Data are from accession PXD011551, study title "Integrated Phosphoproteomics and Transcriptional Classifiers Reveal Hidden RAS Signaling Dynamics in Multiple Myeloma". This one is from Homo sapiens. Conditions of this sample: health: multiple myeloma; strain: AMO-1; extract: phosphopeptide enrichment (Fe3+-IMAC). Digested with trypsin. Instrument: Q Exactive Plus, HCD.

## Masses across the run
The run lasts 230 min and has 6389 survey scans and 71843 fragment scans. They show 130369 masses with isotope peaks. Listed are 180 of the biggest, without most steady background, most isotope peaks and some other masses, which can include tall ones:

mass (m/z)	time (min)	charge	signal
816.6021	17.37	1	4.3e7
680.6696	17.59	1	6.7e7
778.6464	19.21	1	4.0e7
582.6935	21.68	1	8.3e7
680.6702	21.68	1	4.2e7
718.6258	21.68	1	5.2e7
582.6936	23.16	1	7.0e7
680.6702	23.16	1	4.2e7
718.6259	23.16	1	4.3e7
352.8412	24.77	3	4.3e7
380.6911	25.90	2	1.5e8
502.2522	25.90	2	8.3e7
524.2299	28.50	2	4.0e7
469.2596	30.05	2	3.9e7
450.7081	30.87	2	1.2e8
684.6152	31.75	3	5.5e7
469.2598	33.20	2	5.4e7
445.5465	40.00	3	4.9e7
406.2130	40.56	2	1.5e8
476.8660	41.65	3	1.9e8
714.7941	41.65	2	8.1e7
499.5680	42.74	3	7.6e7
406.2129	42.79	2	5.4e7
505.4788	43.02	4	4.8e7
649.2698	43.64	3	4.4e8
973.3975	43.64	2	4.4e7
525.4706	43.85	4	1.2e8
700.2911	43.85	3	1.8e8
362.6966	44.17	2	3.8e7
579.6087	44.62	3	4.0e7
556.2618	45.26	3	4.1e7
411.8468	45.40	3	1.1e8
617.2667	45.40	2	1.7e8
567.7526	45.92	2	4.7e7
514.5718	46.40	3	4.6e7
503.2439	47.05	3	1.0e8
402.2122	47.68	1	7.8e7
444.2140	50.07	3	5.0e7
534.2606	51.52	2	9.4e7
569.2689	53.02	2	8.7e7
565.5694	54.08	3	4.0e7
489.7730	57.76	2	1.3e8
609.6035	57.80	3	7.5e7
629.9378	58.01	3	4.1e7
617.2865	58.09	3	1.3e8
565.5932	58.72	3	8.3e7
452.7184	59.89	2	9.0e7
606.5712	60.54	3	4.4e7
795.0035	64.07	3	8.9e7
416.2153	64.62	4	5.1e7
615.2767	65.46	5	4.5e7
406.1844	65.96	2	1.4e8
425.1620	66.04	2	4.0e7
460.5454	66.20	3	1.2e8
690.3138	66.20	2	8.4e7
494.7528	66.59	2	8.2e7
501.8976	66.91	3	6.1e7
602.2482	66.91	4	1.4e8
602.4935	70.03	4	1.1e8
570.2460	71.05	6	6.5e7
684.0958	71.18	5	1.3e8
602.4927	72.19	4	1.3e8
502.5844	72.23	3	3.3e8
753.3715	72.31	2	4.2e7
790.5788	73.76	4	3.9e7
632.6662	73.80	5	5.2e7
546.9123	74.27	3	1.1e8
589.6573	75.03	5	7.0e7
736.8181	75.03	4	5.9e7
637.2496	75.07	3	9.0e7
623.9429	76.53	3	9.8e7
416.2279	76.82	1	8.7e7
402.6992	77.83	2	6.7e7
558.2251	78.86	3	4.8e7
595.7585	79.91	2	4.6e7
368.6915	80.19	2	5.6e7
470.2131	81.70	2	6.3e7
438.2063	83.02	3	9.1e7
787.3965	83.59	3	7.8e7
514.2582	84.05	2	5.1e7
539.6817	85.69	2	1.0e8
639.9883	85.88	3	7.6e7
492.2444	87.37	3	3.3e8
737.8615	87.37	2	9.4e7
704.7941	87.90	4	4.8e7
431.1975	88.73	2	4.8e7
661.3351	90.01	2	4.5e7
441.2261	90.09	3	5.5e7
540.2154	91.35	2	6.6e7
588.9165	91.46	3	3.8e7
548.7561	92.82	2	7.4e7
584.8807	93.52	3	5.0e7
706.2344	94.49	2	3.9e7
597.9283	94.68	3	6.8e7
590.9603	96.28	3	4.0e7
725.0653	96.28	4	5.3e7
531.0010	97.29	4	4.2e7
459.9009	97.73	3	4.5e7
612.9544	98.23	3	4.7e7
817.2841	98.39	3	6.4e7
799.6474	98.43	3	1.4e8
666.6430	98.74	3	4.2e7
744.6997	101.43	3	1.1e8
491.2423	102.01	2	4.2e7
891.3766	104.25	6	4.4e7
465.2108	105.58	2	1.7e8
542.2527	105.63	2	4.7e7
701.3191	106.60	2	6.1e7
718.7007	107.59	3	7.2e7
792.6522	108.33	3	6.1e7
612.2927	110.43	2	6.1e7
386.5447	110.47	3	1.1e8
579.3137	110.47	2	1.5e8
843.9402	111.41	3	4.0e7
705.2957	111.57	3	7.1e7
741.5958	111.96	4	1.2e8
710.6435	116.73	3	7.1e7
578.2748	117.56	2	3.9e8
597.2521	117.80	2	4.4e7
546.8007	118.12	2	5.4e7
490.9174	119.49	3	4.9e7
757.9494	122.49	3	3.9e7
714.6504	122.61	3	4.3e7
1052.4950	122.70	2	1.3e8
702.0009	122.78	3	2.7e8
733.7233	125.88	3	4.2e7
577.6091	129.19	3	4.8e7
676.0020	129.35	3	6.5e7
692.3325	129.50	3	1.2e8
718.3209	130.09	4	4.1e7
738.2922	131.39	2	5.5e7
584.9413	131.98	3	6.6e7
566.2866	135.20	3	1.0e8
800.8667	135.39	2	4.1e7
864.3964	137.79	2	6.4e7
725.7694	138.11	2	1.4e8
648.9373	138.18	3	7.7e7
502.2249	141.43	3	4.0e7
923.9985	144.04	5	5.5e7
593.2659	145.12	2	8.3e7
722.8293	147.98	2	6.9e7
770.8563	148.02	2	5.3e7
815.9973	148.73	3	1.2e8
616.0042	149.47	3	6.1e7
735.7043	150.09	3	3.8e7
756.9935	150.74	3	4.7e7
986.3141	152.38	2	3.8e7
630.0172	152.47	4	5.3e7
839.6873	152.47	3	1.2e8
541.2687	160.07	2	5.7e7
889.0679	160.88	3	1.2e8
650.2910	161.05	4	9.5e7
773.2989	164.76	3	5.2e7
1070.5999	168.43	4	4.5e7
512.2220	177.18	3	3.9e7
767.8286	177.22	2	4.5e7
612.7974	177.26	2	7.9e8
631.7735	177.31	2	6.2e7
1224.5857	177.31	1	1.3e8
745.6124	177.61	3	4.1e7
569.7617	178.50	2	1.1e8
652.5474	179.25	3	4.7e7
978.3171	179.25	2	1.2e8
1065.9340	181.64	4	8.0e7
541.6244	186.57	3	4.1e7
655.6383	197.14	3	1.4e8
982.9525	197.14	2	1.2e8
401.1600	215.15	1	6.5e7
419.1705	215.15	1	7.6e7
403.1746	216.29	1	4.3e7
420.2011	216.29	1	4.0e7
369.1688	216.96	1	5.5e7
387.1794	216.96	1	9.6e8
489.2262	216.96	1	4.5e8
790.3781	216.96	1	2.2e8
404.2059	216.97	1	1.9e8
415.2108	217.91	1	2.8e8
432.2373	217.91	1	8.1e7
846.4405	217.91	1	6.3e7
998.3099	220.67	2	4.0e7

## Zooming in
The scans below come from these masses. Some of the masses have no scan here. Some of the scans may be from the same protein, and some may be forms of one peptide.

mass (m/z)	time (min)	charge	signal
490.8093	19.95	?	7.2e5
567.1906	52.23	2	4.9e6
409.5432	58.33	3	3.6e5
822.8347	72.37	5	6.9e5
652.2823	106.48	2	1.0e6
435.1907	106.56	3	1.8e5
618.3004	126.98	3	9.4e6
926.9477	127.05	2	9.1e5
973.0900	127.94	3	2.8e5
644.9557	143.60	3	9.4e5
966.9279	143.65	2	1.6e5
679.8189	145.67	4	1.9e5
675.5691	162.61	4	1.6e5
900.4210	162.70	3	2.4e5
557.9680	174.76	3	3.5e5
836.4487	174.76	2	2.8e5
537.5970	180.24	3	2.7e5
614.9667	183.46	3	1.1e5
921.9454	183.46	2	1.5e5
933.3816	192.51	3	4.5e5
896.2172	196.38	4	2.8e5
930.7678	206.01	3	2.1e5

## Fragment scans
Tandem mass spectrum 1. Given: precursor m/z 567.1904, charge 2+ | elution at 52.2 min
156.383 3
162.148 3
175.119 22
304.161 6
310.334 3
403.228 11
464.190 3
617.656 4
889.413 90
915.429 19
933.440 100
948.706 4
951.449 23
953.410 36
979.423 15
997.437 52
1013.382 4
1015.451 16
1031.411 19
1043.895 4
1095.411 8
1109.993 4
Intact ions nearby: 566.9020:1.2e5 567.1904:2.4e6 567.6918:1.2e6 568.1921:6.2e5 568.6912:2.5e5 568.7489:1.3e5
Best candidate: no reliable match

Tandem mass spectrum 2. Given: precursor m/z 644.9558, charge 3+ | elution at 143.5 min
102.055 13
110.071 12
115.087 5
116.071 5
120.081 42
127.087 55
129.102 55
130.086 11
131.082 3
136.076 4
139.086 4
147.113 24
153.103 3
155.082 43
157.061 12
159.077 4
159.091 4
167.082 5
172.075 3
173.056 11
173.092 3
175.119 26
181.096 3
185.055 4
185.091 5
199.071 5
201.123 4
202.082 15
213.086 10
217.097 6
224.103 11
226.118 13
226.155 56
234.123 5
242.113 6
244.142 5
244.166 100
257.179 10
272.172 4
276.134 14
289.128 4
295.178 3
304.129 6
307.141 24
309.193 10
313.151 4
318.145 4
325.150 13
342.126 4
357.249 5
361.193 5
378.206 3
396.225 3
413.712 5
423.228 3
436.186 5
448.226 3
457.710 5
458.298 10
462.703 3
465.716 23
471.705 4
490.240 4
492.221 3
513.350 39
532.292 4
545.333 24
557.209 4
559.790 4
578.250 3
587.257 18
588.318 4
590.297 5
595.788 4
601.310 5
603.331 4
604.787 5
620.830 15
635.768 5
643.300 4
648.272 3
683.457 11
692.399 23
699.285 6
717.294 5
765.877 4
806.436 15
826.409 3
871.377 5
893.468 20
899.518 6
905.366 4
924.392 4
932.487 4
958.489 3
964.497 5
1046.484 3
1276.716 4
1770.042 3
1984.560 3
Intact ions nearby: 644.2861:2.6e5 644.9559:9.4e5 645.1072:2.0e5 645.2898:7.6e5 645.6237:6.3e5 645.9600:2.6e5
Best candidate: GPST(ph)PKS(ph)PGASNFSTLPK
Probability correct: 90%
Close rivals: GPS(ph)TPKS(ph)PGASNFSTLPK, probability 5%
Fragment matches, assuming the first:
imm F	120.081
a2	127.087
y1-H2O	129.102
y1-NH3	130.086
internal-AS-CO	131.082
y1	147.113
b2	155.082
internal-AS	159.077
internal-PS-H2O	167.082
internal-PS	185.091
internal-SN	202.082
b3-H2O	224.103
internal-PGA	226.118
y2-H2O	226.155
b3	242.113
y2	244.166
internal-PGAS	313.151
b4-H3PO4	325.150
y3	357.249
b9-H3PO4++	436.186
y4	458.298
b10-H3PO4++	471.705
y5	545.333
y11++	559.790
y12++	643.300
b6	648.272
y6	692.399
b7-H3PO4	717.294
y7	806.436
b9-H3PO4	871.377
y8	893.468
y9	964.497

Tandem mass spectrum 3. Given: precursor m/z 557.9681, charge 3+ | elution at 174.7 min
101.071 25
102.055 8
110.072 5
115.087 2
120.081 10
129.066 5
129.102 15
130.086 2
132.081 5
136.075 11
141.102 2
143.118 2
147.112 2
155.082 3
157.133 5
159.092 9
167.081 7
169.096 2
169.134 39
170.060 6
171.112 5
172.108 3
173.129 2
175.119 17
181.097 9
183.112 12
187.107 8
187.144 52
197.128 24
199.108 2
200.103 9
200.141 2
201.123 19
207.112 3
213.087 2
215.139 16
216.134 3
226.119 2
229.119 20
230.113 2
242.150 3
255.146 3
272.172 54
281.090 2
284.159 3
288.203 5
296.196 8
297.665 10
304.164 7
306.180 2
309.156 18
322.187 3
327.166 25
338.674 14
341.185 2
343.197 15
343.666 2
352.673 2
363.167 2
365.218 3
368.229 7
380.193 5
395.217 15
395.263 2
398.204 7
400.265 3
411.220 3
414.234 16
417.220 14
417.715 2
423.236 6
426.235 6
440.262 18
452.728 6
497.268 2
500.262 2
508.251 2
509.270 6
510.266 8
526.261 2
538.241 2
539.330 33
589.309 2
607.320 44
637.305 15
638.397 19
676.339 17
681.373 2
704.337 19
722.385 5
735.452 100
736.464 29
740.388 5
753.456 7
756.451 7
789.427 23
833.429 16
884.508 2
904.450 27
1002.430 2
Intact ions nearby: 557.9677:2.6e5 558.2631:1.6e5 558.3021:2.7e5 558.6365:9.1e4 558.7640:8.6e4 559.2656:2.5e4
Best candidate: TIQAPTQVPVVVS(ph)PR
Probability correct: 99%
Close rivals: none
Fragment matches:
imm Q	101.071
internal-AP-CO	141.102
internal-AP	169.096
internal-PT-CO	171.112
internal-QA-CO	172.108
y1	175.119
internal-PT-H2O	181.097
a2	187.144
b2-H2O	197.128
internal-PT	199.108
internal-QA	200.103
b2	215.139
internal-TQ	230.113
internal-IQ	242.150
y2-NH3	255.146
y2	272.172
internal-VPV	296.196
internal-PTQ-H2O	309.156
internal-PTQ	327.166
b3	343.197
y7-H3PO4++	368.229
internal-VPVV	395.263
internal-QAPT	398.204
b4	414.234
y7++	417.220
internal-PTQV	426.235
y4-H3PO4	440.262
y4	538.241
y5-H3PO4	539.330
y5	637.305
y6-H3PO4	638.397
b7-H2O	722.385
y7-H3PO4	735.452
b7	740.388
y7	833.429

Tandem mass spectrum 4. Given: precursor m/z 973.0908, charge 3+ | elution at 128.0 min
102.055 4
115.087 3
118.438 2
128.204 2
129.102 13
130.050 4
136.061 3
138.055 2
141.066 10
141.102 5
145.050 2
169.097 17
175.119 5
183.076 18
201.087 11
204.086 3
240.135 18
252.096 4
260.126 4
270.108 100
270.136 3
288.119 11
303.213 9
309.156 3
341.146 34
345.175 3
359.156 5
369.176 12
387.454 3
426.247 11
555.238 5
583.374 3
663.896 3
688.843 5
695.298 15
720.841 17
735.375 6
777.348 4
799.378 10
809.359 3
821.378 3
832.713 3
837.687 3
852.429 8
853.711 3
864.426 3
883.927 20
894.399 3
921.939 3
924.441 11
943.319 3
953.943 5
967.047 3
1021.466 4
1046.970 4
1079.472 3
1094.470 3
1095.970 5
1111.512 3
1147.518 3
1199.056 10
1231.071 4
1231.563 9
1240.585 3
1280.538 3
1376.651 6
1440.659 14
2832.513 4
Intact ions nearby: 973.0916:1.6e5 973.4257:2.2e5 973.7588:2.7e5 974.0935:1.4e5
Best candidate: (ac)-SASAPAAEGEGT(ph)PTQPASEKEPEM(ox)PGPR
Probability correct: 90%
Close rivals: none
Fragment matches:
a1	102.055
b1	130.050
internal-AP-CO	141.102
internal-AP	169.097
y1	175.119
b2-H2O	183.076
b2	201.087
internal-APA	240.135
a3	260.126
b3-H2O	270.108
b3	288.119
b4-H2O	341.146
internal-SEK	345.175
b4	359.156
internal-PAAE	369.176
y4	426.247
internal-PAAEGE	555.238
y13-CH4SO++	688.843
y13++	720.841
y7-CH4SO	735.375
y7	799.378
y16++	883.927
y18-H3PO4++	953.943
y20-H3PO4++	1046.970
y20++	1095.970
y21-H3PO4++	1111.512
y24-H3PO4++	1231.071
y24-H3PO4++ 13C	1231.563

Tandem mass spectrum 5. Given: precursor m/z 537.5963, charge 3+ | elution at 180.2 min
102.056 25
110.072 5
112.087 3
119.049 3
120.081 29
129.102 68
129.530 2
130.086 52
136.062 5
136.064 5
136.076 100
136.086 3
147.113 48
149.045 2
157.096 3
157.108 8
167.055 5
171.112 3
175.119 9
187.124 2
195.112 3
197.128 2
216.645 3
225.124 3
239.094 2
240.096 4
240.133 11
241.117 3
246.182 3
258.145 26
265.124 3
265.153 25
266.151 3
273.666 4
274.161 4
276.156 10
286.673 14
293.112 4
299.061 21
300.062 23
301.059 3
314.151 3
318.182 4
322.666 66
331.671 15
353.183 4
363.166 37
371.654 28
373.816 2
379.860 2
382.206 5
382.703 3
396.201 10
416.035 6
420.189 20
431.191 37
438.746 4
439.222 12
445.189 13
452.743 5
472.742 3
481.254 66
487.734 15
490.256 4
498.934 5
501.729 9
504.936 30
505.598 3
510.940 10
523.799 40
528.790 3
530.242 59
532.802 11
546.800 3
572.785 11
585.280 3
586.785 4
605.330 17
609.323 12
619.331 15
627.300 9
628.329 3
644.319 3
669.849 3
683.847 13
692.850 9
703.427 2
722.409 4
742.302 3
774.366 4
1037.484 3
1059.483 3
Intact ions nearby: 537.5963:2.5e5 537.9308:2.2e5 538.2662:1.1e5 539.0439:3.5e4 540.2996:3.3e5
Best candidate: RRFS(ph)DFLGLYEK
Probability correct: 99%
Close rivals: none
Fragment matches:
imm E	102.056
imm R-NH3	112.087
imm F	120.081
y1-H2O	129.102
y1-NH3	130.086
imm Y	136.076
y1	147.113
b2++	157.108
internal-LG	171.112
y2-H2O	258.145
b4-H3PO4++	265.153
y2	276.156
internal-YE	293.112
internal-FLG	318.182
b5-H3PO4++	322.666
b5++	371.654
b6-H3PO4++	396.201
y3	439.222
b6++	445.189
b7-H3PO4++	452.743
b8-H3PO4++	481.254
b7++	501.729
precursor-H3PO4+++	504.936
b8++	530.242
b9++	586.785
y5	609.323
b10-H3PO4++	619.331
b5-H3PO4	644.319
b11-H3PO4++	683.847
y6	722.409
b5	742.302
b8	1059.483

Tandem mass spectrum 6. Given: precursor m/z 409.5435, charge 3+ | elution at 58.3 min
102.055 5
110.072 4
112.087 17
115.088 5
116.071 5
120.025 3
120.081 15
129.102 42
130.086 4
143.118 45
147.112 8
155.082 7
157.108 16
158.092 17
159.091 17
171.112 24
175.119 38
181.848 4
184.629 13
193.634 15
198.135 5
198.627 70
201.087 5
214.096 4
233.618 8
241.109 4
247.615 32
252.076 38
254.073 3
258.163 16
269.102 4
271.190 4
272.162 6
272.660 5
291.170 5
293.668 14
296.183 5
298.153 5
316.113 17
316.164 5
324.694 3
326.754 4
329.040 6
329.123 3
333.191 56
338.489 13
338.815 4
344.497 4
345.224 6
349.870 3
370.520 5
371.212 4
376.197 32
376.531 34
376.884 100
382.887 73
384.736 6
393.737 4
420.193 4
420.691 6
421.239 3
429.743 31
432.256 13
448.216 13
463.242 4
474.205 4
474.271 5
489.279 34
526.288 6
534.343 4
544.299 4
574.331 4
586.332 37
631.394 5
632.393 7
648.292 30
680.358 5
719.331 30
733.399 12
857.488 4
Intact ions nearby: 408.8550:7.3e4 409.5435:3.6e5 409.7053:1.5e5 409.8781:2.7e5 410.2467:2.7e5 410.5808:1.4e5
Best candidate: RRT(ph)FPGVASR
Probability correct: 99%
Close rivals: none
Fragment matches:
imm R-NH3	112.087
imm F	120.081
b2++	157.108
y1-NH3	158.092
y1	175.119
b3-H3PO4++	198.627
b3++	247.615
b4-H3PO4++	272.162
y6++	293.668
b2-NH3	296.183
y3-NH3	316.164
y3	333.191
precursor-H3PO4+++	376.884
y4	432.256
y5	489.279
y6	586.332
y7	733.399

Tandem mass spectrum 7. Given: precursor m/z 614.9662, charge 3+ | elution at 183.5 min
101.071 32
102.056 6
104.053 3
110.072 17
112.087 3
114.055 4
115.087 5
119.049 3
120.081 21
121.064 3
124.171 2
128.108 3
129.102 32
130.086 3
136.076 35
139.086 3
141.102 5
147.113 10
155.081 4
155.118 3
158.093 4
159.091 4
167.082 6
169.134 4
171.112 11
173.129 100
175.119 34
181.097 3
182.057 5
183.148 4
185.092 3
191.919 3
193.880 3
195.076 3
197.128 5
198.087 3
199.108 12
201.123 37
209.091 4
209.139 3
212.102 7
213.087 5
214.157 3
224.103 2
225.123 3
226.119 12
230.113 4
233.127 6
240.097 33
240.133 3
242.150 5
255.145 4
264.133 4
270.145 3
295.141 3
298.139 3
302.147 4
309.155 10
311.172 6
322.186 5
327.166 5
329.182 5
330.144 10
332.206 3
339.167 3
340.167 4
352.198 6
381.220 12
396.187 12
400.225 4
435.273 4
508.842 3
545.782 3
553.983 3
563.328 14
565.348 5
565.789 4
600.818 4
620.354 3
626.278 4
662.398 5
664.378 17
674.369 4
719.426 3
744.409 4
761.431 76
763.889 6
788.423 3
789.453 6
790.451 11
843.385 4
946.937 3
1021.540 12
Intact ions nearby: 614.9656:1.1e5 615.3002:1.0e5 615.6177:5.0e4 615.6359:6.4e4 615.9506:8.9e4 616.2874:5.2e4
Best candidate: TVQPTQS(ph)PYPTQLFR
Probability correct: 95%
Close rivals: none
Fragment matches:
imm Q	101.071
imm R-NH3	112.087
imm F	120.081
imm Y	136.076
y1-NH3	158.093
internal-PT-CO	171.112
a2	173.129
y1	175.119
internal-PT-H2O	181.097
internal-PT	199.108
b2	201.123
internal-TQ-H2O	212.102
internal-QL-CO	214.157
internal-QP	226.119
internal-TQ	230.113
internal-QL	242.150
internal-QPT-H2O	309.155
b3-H2O	311.172
y2	322.186
internal-QPT	327.166
b3	329.182
y6++	381.220
y3	435.273
y9-H3PO4++	545.782
y4	563.328
y5	664.378
y6-NH3	744.409
y6	761.431
y8	1021.540

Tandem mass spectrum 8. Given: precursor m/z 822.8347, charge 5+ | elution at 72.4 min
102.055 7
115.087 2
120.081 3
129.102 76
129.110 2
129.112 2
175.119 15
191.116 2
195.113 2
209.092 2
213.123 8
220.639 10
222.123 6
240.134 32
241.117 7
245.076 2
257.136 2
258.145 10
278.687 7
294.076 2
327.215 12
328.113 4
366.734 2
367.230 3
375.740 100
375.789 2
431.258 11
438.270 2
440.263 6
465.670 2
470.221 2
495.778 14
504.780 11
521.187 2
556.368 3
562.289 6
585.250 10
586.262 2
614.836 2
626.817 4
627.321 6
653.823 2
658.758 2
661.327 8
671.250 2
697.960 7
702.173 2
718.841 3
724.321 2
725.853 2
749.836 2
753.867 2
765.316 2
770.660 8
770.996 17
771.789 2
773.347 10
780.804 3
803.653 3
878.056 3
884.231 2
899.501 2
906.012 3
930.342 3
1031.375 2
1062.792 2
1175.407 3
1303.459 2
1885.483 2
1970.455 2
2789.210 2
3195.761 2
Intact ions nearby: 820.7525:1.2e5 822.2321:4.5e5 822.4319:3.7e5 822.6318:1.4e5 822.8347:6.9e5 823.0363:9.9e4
Best candidate: unknown

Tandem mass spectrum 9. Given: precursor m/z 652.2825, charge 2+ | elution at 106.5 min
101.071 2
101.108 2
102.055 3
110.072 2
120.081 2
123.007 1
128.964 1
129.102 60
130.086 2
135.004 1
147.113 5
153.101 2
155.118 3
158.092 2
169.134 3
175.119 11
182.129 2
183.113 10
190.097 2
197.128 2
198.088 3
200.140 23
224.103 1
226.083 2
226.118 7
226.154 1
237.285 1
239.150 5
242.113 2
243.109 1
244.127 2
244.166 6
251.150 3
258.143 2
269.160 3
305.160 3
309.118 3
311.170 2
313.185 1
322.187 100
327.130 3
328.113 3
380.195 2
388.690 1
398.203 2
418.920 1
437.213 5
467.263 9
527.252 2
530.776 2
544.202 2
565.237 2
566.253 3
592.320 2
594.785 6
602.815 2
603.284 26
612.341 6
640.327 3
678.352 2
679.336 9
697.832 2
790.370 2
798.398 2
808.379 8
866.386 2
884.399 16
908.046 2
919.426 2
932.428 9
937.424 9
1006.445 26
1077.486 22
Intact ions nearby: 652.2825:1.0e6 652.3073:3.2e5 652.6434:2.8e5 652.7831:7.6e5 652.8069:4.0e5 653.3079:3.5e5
Best candidate: KAS(ph)EEIEDFR
Probability correct: 99%
Close rivals: none
Fragment matches:
a1	101.108
imm E	102.055
imm F	120.081
y1-NH3	158.092
y1	175.119
b2-H2O	182.129
b2-NH3	183.113
b2	200.140
b3-H3PO4	269.160
y2-NH3	305.160
y2	322.187
b4-H3PO4	398.203
y3	437.213
b5-H3PO4	527.252
y8-NH3++	544.202
b9++	565.237
y4	566.253
precursor-H3PO4++	603.284
b6-H3PO4	640.327
y5	679.336
y6-H2O	790.370
y6	808.379
b8-H3PO4	884.399
y7-H2O	919.426
y7	937.424
y8-H3PO4	1006.445
y9-H3PO4	1077.486

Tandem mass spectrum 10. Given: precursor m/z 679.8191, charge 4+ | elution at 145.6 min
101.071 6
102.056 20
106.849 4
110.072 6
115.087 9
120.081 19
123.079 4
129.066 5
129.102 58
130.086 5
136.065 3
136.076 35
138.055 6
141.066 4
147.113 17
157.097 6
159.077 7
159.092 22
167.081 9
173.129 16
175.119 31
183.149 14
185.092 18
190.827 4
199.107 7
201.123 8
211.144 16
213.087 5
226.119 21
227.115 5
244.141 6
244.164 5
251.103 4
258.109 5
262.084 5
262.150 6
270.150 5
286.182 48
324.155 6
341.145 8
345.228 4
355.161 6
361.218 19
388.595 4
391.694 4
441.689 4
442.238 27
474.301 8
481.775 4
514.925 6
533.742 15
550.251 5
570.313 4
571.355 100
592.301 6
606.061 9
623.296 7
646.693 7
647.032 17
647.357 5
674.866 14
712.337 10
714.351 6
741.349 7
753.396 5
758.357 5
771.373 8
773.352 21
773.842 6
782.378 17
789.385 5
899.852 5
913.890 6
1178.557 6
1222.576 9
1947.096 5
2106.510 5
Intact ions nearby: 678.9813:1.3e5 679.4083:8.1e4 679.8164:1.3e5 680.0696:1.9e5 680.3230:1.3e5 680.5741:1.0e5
Best candidate: SRPTPQDYEM(ox)RVS(ph)PSDTTPLVSR selected as M+1
Probability correct: 85%
Close rivals: none
Fragment matches:
imm Q	101.071
imm E	102.056
imm Y	136.076
y1	175.119
b2-NH3	227.115
b2	244.141
y2	262.150
b5++	270.150
y5++	286.182
internal-PQD	341.145
y3	361.218
b7++	391.694
b4	442.238
y4	474.301
y5	571.355
b13-H3PO4++	773.352
b7	782.378
b21-H3PO4++	1178.557

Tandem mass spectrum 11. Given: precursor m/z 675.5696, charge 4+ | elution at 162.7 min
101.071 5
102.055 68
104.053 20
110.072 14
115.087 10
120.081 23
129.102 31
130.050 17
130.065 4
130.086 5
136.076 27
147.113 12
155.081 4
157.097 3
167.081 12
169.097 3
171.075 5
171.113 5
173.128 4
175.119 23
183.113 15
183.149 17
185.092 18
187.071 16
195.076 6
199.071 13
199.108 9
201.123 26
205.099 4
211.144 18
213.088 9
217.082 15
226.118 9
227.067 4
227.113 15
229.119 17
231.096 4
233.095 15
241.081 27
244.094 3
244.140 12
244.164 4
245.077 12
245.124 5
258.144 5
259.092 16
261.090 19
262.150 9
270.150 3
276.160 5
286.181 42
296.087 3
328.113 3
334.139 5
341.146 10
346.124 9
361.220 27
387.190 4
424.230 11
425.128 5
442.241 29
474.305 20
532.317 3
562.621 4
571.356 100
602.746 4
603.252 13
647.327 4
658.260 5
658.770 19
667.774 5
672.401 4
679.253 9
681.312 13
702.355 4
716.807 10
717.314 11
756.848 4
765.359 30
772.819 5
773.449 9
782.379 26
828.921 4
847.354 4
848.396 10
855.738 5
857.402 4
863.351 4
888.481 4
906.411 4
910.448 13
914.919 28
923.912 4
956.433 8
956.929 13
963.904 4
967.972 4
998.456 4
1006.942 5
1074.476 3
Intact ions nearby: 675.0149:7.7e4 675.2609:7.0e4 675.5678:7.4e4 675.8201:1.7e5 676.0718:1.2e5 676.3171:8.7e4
Best candidate: SRPTPQDYEMRVS(ph)PSDTTPLVSR
Probability correct: 98%
Close rivals: none
Fragment matches:
imm Q	101.071
imm E	102.055
imm M	104.053
imm Y	136.076
internal-PS-CO	157.097
internal-PS-H2O	167.081
internal-PT-CO	171.113
y1	175.119
internal-PL-CO	183.149
internal-PS	185.092
internal-DT-H2O	199.071
internal-PT	199.108
internal-PL	211.144
internal-DT	217.082
internal-PQ	226.118
b2-NH3	227.113
internal-EM-CO	233.095
internal-QD	244.094
b2	244.140
y2-NH3	245.124
internal-EM	261.090
y2	262.150
b5++	270.150
y5++	286.181
internal-PQD	341.146
y3	361.220
b4-H2O	424.230
b4	442.241
y4	474.305
y5	571.356
y6	672.401
b11++	681.312
b7-NH3	765.359
y7	773.449
b7	782.379
y15-H3PO4++	828.921
b15-H3PO4++	857.402
y8	888.481
y16-H3PO4++	910.448
b16-H3PO4++	914.919
b16++	963.904
y17-H3PO4++	967.972
b9	1074.476

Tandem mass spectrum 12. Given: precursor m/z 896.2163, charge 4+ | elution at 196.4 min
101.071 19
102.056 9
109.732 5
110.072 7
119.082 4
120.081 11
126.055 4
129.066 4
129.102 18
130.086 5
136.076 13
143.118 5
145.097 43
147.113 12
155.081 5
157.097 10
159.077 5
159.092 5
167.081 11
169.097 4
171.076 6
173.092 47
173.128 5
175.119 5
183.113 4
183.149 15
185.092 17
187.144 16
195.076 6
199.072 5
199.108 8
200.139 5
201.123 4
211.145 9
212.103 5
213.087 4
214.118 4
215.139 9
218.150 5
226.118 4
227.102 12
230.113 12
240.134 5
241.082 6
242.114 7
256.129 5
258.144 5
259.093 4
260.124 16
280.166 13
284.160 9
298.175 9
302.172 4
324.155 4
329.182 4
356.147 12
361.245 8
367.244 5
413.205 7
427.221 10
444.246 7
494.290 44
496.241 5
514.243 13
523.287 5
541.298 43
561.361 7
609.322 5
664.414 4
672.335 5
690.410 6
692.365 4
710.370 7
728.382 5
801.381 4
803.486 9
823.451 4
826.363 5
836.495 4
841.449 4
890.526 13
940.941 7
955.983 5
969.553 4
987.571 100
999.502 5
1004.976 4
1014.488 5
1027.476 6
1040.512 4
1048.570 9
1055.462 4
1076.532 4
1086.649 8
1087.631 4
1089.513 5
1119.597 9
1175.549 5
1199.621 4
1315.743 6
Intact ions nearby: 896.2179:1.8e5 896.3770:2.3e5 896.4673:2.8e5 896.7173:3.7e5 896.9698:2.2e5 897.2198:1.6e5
Best candidate: TASPLPLRPDAPVEKS(ph)PEETATQVPSLESLTLK
Probability correct: 75%
Close rivals: TASPLPLRPDAPVEKSPEET(ph)ATQVPSLESLTLK, probability 10%; TASPLPLRPDAPVEKSPEETAT(ph)QVPSLESLTLK, probability 5%
Fragment matches, assuming the first:
imm Q	101.071
imm E	102.056
y1-H2O	129.102
y1-NH3	130.086
a2	145.097
y1	147.113
b2-H2O	155.081
internal-SP-CO	157.097
internal-AS	159.077
internal-SP-H2O	167.081
internal-AP	169.097
b2	173.092
internal-SL-CO	173.128
internal-SL-H2O	183.113
internal-PL-CO	183.149
internal-SP	185.092
internal-LT-CO	187.144
internal-PE-CO	199.108
internal-SL	201.123
internal-PL	211.145
internal-TQ-H2O	212.103
internal-PD	213.087
internal-LT	215.139
internal-PE	227.102
internal-TQ	230.113
internal-EK-H2O	240.134
internal-EE-H2O	241.082
b3-H2O	242.114
internal-ASP	256.129
internal-EK	258.144
internal-EE	259.093
b3	260.124
internal-SPL-H2O	280.166
internal-VPS	284.160
internal-SPL	298.175
internal-SLT	302.172
internal-TQV	329.182
internal-PEE	356.147
y3	361.245
internal-PLR	367.244
internal-PSLE	427.221
y9++	494.290
y5	561.361
y6	690.410
y7	803.486
b8	836.495
y8	890.526
y9-H2O	969.553
y9	987.571
b10	1048.570
y10	1086.649
b13	1315.743

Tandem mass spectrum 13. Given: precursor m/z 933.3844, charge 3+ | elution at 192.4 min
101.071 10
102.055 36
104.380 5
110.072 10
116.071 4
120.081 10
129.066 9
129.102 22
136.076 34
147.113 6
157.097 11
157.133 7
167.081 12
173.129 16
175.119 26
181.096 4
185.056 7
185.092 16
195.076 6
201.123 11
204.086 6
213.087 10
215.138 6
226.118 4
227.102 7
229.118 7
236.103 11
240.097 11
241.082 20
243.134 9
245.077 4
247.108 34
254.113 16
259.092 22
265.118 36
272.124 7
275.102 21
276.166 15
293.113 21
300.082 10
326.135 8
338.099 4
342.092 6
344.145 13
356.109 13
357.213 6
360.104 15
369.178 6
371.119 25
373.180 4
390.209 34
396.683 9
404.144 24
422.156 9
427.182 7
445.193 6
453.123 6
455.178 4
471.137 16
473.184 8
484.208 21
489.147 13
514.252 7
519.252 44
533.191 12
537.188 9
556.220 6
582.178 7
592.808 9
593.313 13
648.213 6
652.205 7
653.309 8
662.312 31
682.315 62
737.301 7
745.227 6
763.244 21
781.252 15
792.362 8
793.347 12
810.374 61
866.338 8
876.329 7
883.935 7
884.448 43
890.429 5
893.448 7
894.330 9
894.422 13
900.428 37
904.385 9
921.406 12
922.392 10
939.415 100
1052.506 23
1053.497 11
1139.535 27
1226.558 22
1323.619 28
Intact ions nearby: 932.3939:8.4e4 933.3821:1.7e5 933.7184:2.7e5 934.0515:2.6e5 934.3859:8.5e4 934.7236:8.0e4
Best candidate: EYEEDDILAS(ph)DDPSSIEQYENTR
Probability correct: 90%
Close rivals: none
Fragment matches:
imm Q	101.071
a1	102.055
imm Y	136.076
internal-PS-CO	157.097
internal-PS-H2O	167.081
internal-SI-CO	173.129
y1	175.119
internal-PS	185.092
internal-SI	201.123
internal-DP	213.087
internal-IE-CO	215.138
internal-DI	229.118
internal-EE-H2O	241.082
internal-IE	243.134
internal-ED	245.077
internal-PSS-H2O	254.113
internal-EE	259.092
a2	265.118
internal-PSS	272.124
b2-H2O	275.102
y2	276.166
b2	293.113
internal-EDD-H2O	342.092
internal-DDI	344.145
internal-EDD	360.104
y3-NH3	373.180
y3	390.209
y6-H2O++	396.683
b3-H2O	404.144
b3	422.156
internal-EEDD	489.147
internal-PSSIE	514.252
y4	519.252
b4-H2O	533.191
b5-H2O	648.213
y11-H2O++	653.309
y11++	662.312
y5	682.315
b6-H2O	763.244
b6	781.252
y6-H2O	792.362
y6-NH3	793.347
y6	810.374
a7	866.338
b7-H2O	876.329
b7	894.330
y7-H2O	921.406
y7-NH3	922.392
y7	939.415
y8	1052.506
y9	1139.535
y10	1226.558
y11	1323.619

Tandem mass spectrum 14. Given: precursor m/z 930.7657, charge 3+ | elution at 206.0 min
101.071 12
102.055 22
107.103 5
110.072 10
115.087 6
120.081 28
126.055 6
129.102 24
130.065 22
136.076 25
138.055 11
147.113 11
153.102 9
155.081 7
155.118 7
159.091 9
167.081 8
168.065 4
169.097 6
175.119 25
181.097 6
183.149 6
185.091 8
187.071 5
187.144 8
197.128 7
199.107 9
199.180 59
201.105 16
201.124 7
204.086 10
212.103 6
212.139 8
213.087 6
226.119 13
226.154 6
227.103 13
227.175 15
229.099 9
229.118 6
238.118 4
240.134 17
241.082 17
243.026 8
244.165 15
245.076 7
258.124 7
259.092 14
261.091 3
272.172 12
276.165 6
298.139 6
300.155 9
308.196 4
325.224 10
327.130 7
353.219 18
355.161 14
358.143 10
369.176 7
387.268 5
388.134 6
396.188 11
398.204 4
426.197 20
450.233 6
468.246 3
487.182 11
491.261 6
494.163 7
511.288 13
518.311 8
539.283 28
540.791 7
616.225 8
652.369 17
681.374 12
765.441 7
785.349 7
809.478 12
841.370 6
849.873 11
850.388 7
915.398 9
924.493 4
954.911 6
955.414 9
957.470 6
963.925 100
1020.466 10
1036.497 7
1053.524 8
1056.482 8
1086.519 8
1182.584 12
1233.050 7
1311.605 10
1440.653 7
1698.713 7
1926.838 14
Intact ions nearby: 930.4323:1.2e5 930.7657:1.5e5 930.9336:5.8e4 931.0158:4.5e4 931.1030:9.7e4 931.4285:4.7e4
Best candidate: ILGS(ph)LDALPMEEEEEEDKYMLVR selected as M+1
Probability correct: 99%
Close rivals: none
Fragment matches:
imm E	102.055
imm Y	136.076
y1	175.119
a2	199.180
b2	227.175
internal-LDA	300.155
b4-H3PO4	353.219
internal-PME	358.143
y3	387.268
internal-EEE	388.134
internal-PMEE	487.182
y4	518.311
internal-PMEEE	616.225
b7-H3PO4	652.369
y5	681.374
b8-H3PO4	765.441
y12++	785.349
y6	809.478
y13-NH3++	841.370
y13++	849.873
y14++	915.398
y7	924.493
y15-H2O++	954.911
y15-NH3++	955.414
y15++	963.925
y16++	1020.466
y8-NH3	1036.497
y8	1053.524
y9	1182.584
y21-H3PO4++	1233.050
y10	1311.605
y11	1440.653
y15	1926.838

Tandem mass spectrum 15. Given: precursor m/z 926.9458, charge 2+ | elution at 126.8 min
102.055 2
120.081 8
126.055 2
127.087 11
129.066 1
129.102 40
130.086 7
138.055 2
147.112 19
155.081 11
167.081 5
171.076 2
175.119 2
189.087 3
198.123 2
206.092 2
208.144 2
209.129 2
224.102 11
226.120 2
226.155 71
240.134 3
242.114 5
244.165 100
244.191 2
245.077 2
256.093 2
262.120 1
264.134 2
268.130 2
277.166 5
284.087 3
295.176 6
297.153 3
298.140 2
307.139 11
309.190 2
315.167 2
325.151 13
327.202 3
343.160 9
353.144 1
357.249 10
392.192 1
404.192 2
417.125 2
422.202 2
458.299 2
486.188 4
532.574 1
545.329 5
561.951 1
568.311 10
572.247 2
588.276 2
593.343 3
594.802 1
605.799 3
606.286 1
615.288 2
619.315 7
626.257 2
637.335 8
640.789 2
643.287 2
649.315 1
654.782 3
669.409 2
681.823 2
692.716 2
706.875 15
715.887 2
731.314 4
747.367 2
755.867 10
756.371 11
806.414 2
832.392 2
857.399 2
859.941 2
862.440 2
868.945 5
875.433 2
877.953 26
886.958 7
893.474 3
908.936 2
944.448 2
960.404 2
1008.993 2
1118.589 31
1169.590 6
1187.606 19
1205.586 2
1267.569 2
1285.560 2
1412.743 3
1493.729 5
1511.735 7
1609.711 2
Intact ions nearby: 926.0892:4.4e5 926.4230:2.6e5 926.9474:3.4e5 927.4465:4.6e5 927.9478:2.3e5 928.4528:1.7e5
Relative to scan 2, the neutral mass is about 79.97 Da lighter. Shared peaks include scan 2's b3, y1, y2, y3, y4, y5, y8 and y12++. Shifted by that mass: scan 2's b6 to 568.311.
Best candidate: GPSTPKS(ph)PGASNFSTLPK
Probability correct: 99%
Close rivals: none
Fragment matches:
imm F	120.081
a2	127.087
internal-GA	129.066
y1-H2O	129.102
y1-NH3	130.086
y1	147.112
b2	155.081
internal-ST-H2O	171.076
internal-ST	189.087
b3-H2O	224.102
internal-PGA	226.120
y2-H2O	226.155
b3	242.114
y2	244.165
internal-NF	262.120
internal-TPK-H2O	309.190
a4	315.167
b4-H2O	325.151
internal-TPK	327.202
b4	343.160
y3	357.249
b5-H2O	422.202
y4	458.299
y5	545.329
b6	568.311
b12-H2O++	572.247
b13-H3PO4++	605.799
b7-H3PO4	637.335
y12++	643.287
b14-H3PO4++	649.315
b13++	654.782
y14-H3PO4++	706.875
y14-NH3++	747.367
y14++	755.867
b16-H3PO4++	756.371
b10-H3PO4	862.440
precursor-H3PO4++	877.953
y8	893.474
b10	960.404
y11	1118.589
y12-H3PO4	1187.606
y12-H2O	1267.569
y12	1285.560
y14-H3PO4	1412.743
y14-NH3	1493.729
b16-H3PO4	1511.735
b16	1609.711

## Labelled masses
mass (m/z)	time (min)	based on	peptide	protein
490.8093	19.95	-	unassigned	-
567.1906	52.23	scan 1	unassigned	-
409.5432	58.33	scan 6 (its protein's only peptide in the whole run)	RRT(ph)FPGVASR	CDCA7 (rests on one peptide)
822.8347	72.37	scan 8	unassigned	-
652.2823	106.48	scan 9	KAS(ph)EEIEDFR	IFT43
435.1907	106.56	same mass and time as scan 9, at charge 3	KAS(ph)EEIEDFR	IFT43
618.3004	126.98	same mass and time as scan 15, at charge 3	GPSTPKS(ph)PGASNFSTLPK	USP15
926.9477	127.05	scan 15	GPSTPKS(ph)PGASNFSTLPK	USP15
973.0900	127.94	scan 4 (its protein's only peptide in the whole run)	(ac)-SASAPAAEGEGT(ph)PTQPASEKEPEM(ox)PGPR	DEK (rests on one peptide)
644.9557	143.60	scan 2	GPST(ph)PKS(ph)PGASNFSTLPK (site uncertain)	USP15
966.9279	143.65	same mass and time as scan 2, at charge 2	GPST(ph)PKS(ph)PGASNFSTLPK (site uncertain)	USP15
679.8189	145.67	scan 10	SRPTPQDYEM(ox)RVS(ph)PSDTTPLVSR selected as M+1	CHD8
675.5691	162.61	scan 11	SRPTPQDYEMRVS(ph)PSDTTPLVSR	CHD8
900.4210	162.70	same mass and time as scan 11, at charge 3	SRPTPQDYEMRVS(ph)PSDTTPLVSR	CHD8
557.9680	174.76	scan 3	TIQAPTQVPVVVS(ph)PR	ELF1
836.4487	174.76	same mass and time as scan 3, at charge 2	TIQAPTQVPVVVS(ph)PR	ELF1
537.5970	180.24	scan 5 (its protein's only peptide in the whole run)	RRFS(ph)DFLGLYEK	SNX1 (rests on one peptide)
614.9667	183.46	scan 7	TVQPTQS(ph)PYPTQLFR	ELF1
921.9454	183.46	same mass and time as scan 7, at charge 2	TVQPTQS(ph)PYPTQLFR	ELF1
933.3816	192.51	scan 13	EYEEDDILAS(ph)DDPSSIEQYENTR	TGS1
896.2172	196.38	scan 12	TASPLPLRPDAPVEKS(ph)PEETATQVPSLESLTLK (site uncertain)	CHD8
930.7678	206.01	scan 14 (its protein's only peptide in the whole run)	ILGS(ph)LDALPMEEEEEEDKYMLVR selected as M+1	CDCA7 (rests on one peptide)

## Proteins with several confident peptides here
- Scans 3 and 7: 2 peptides of ETS-related transcription factor Elf-1 (ELF1, P32519). These scans cover residues 370-384 and 420-434 of its 619 residues.
- Scans 6 and 14: 2 peptides of Cell division cycle-associated protein 7 (CDCA7, Q9BWT1). These scans cover residues 161-170 and 187-209 of its 371 residues.
- Scans 10, 11 and 12: 2 peptides of Chromodomain-helicase-DNA-binding protein 8 (CHD8, Q9HCK8). These scans cover residues 1993-2025 and 2034-2056 of its 2581 residues.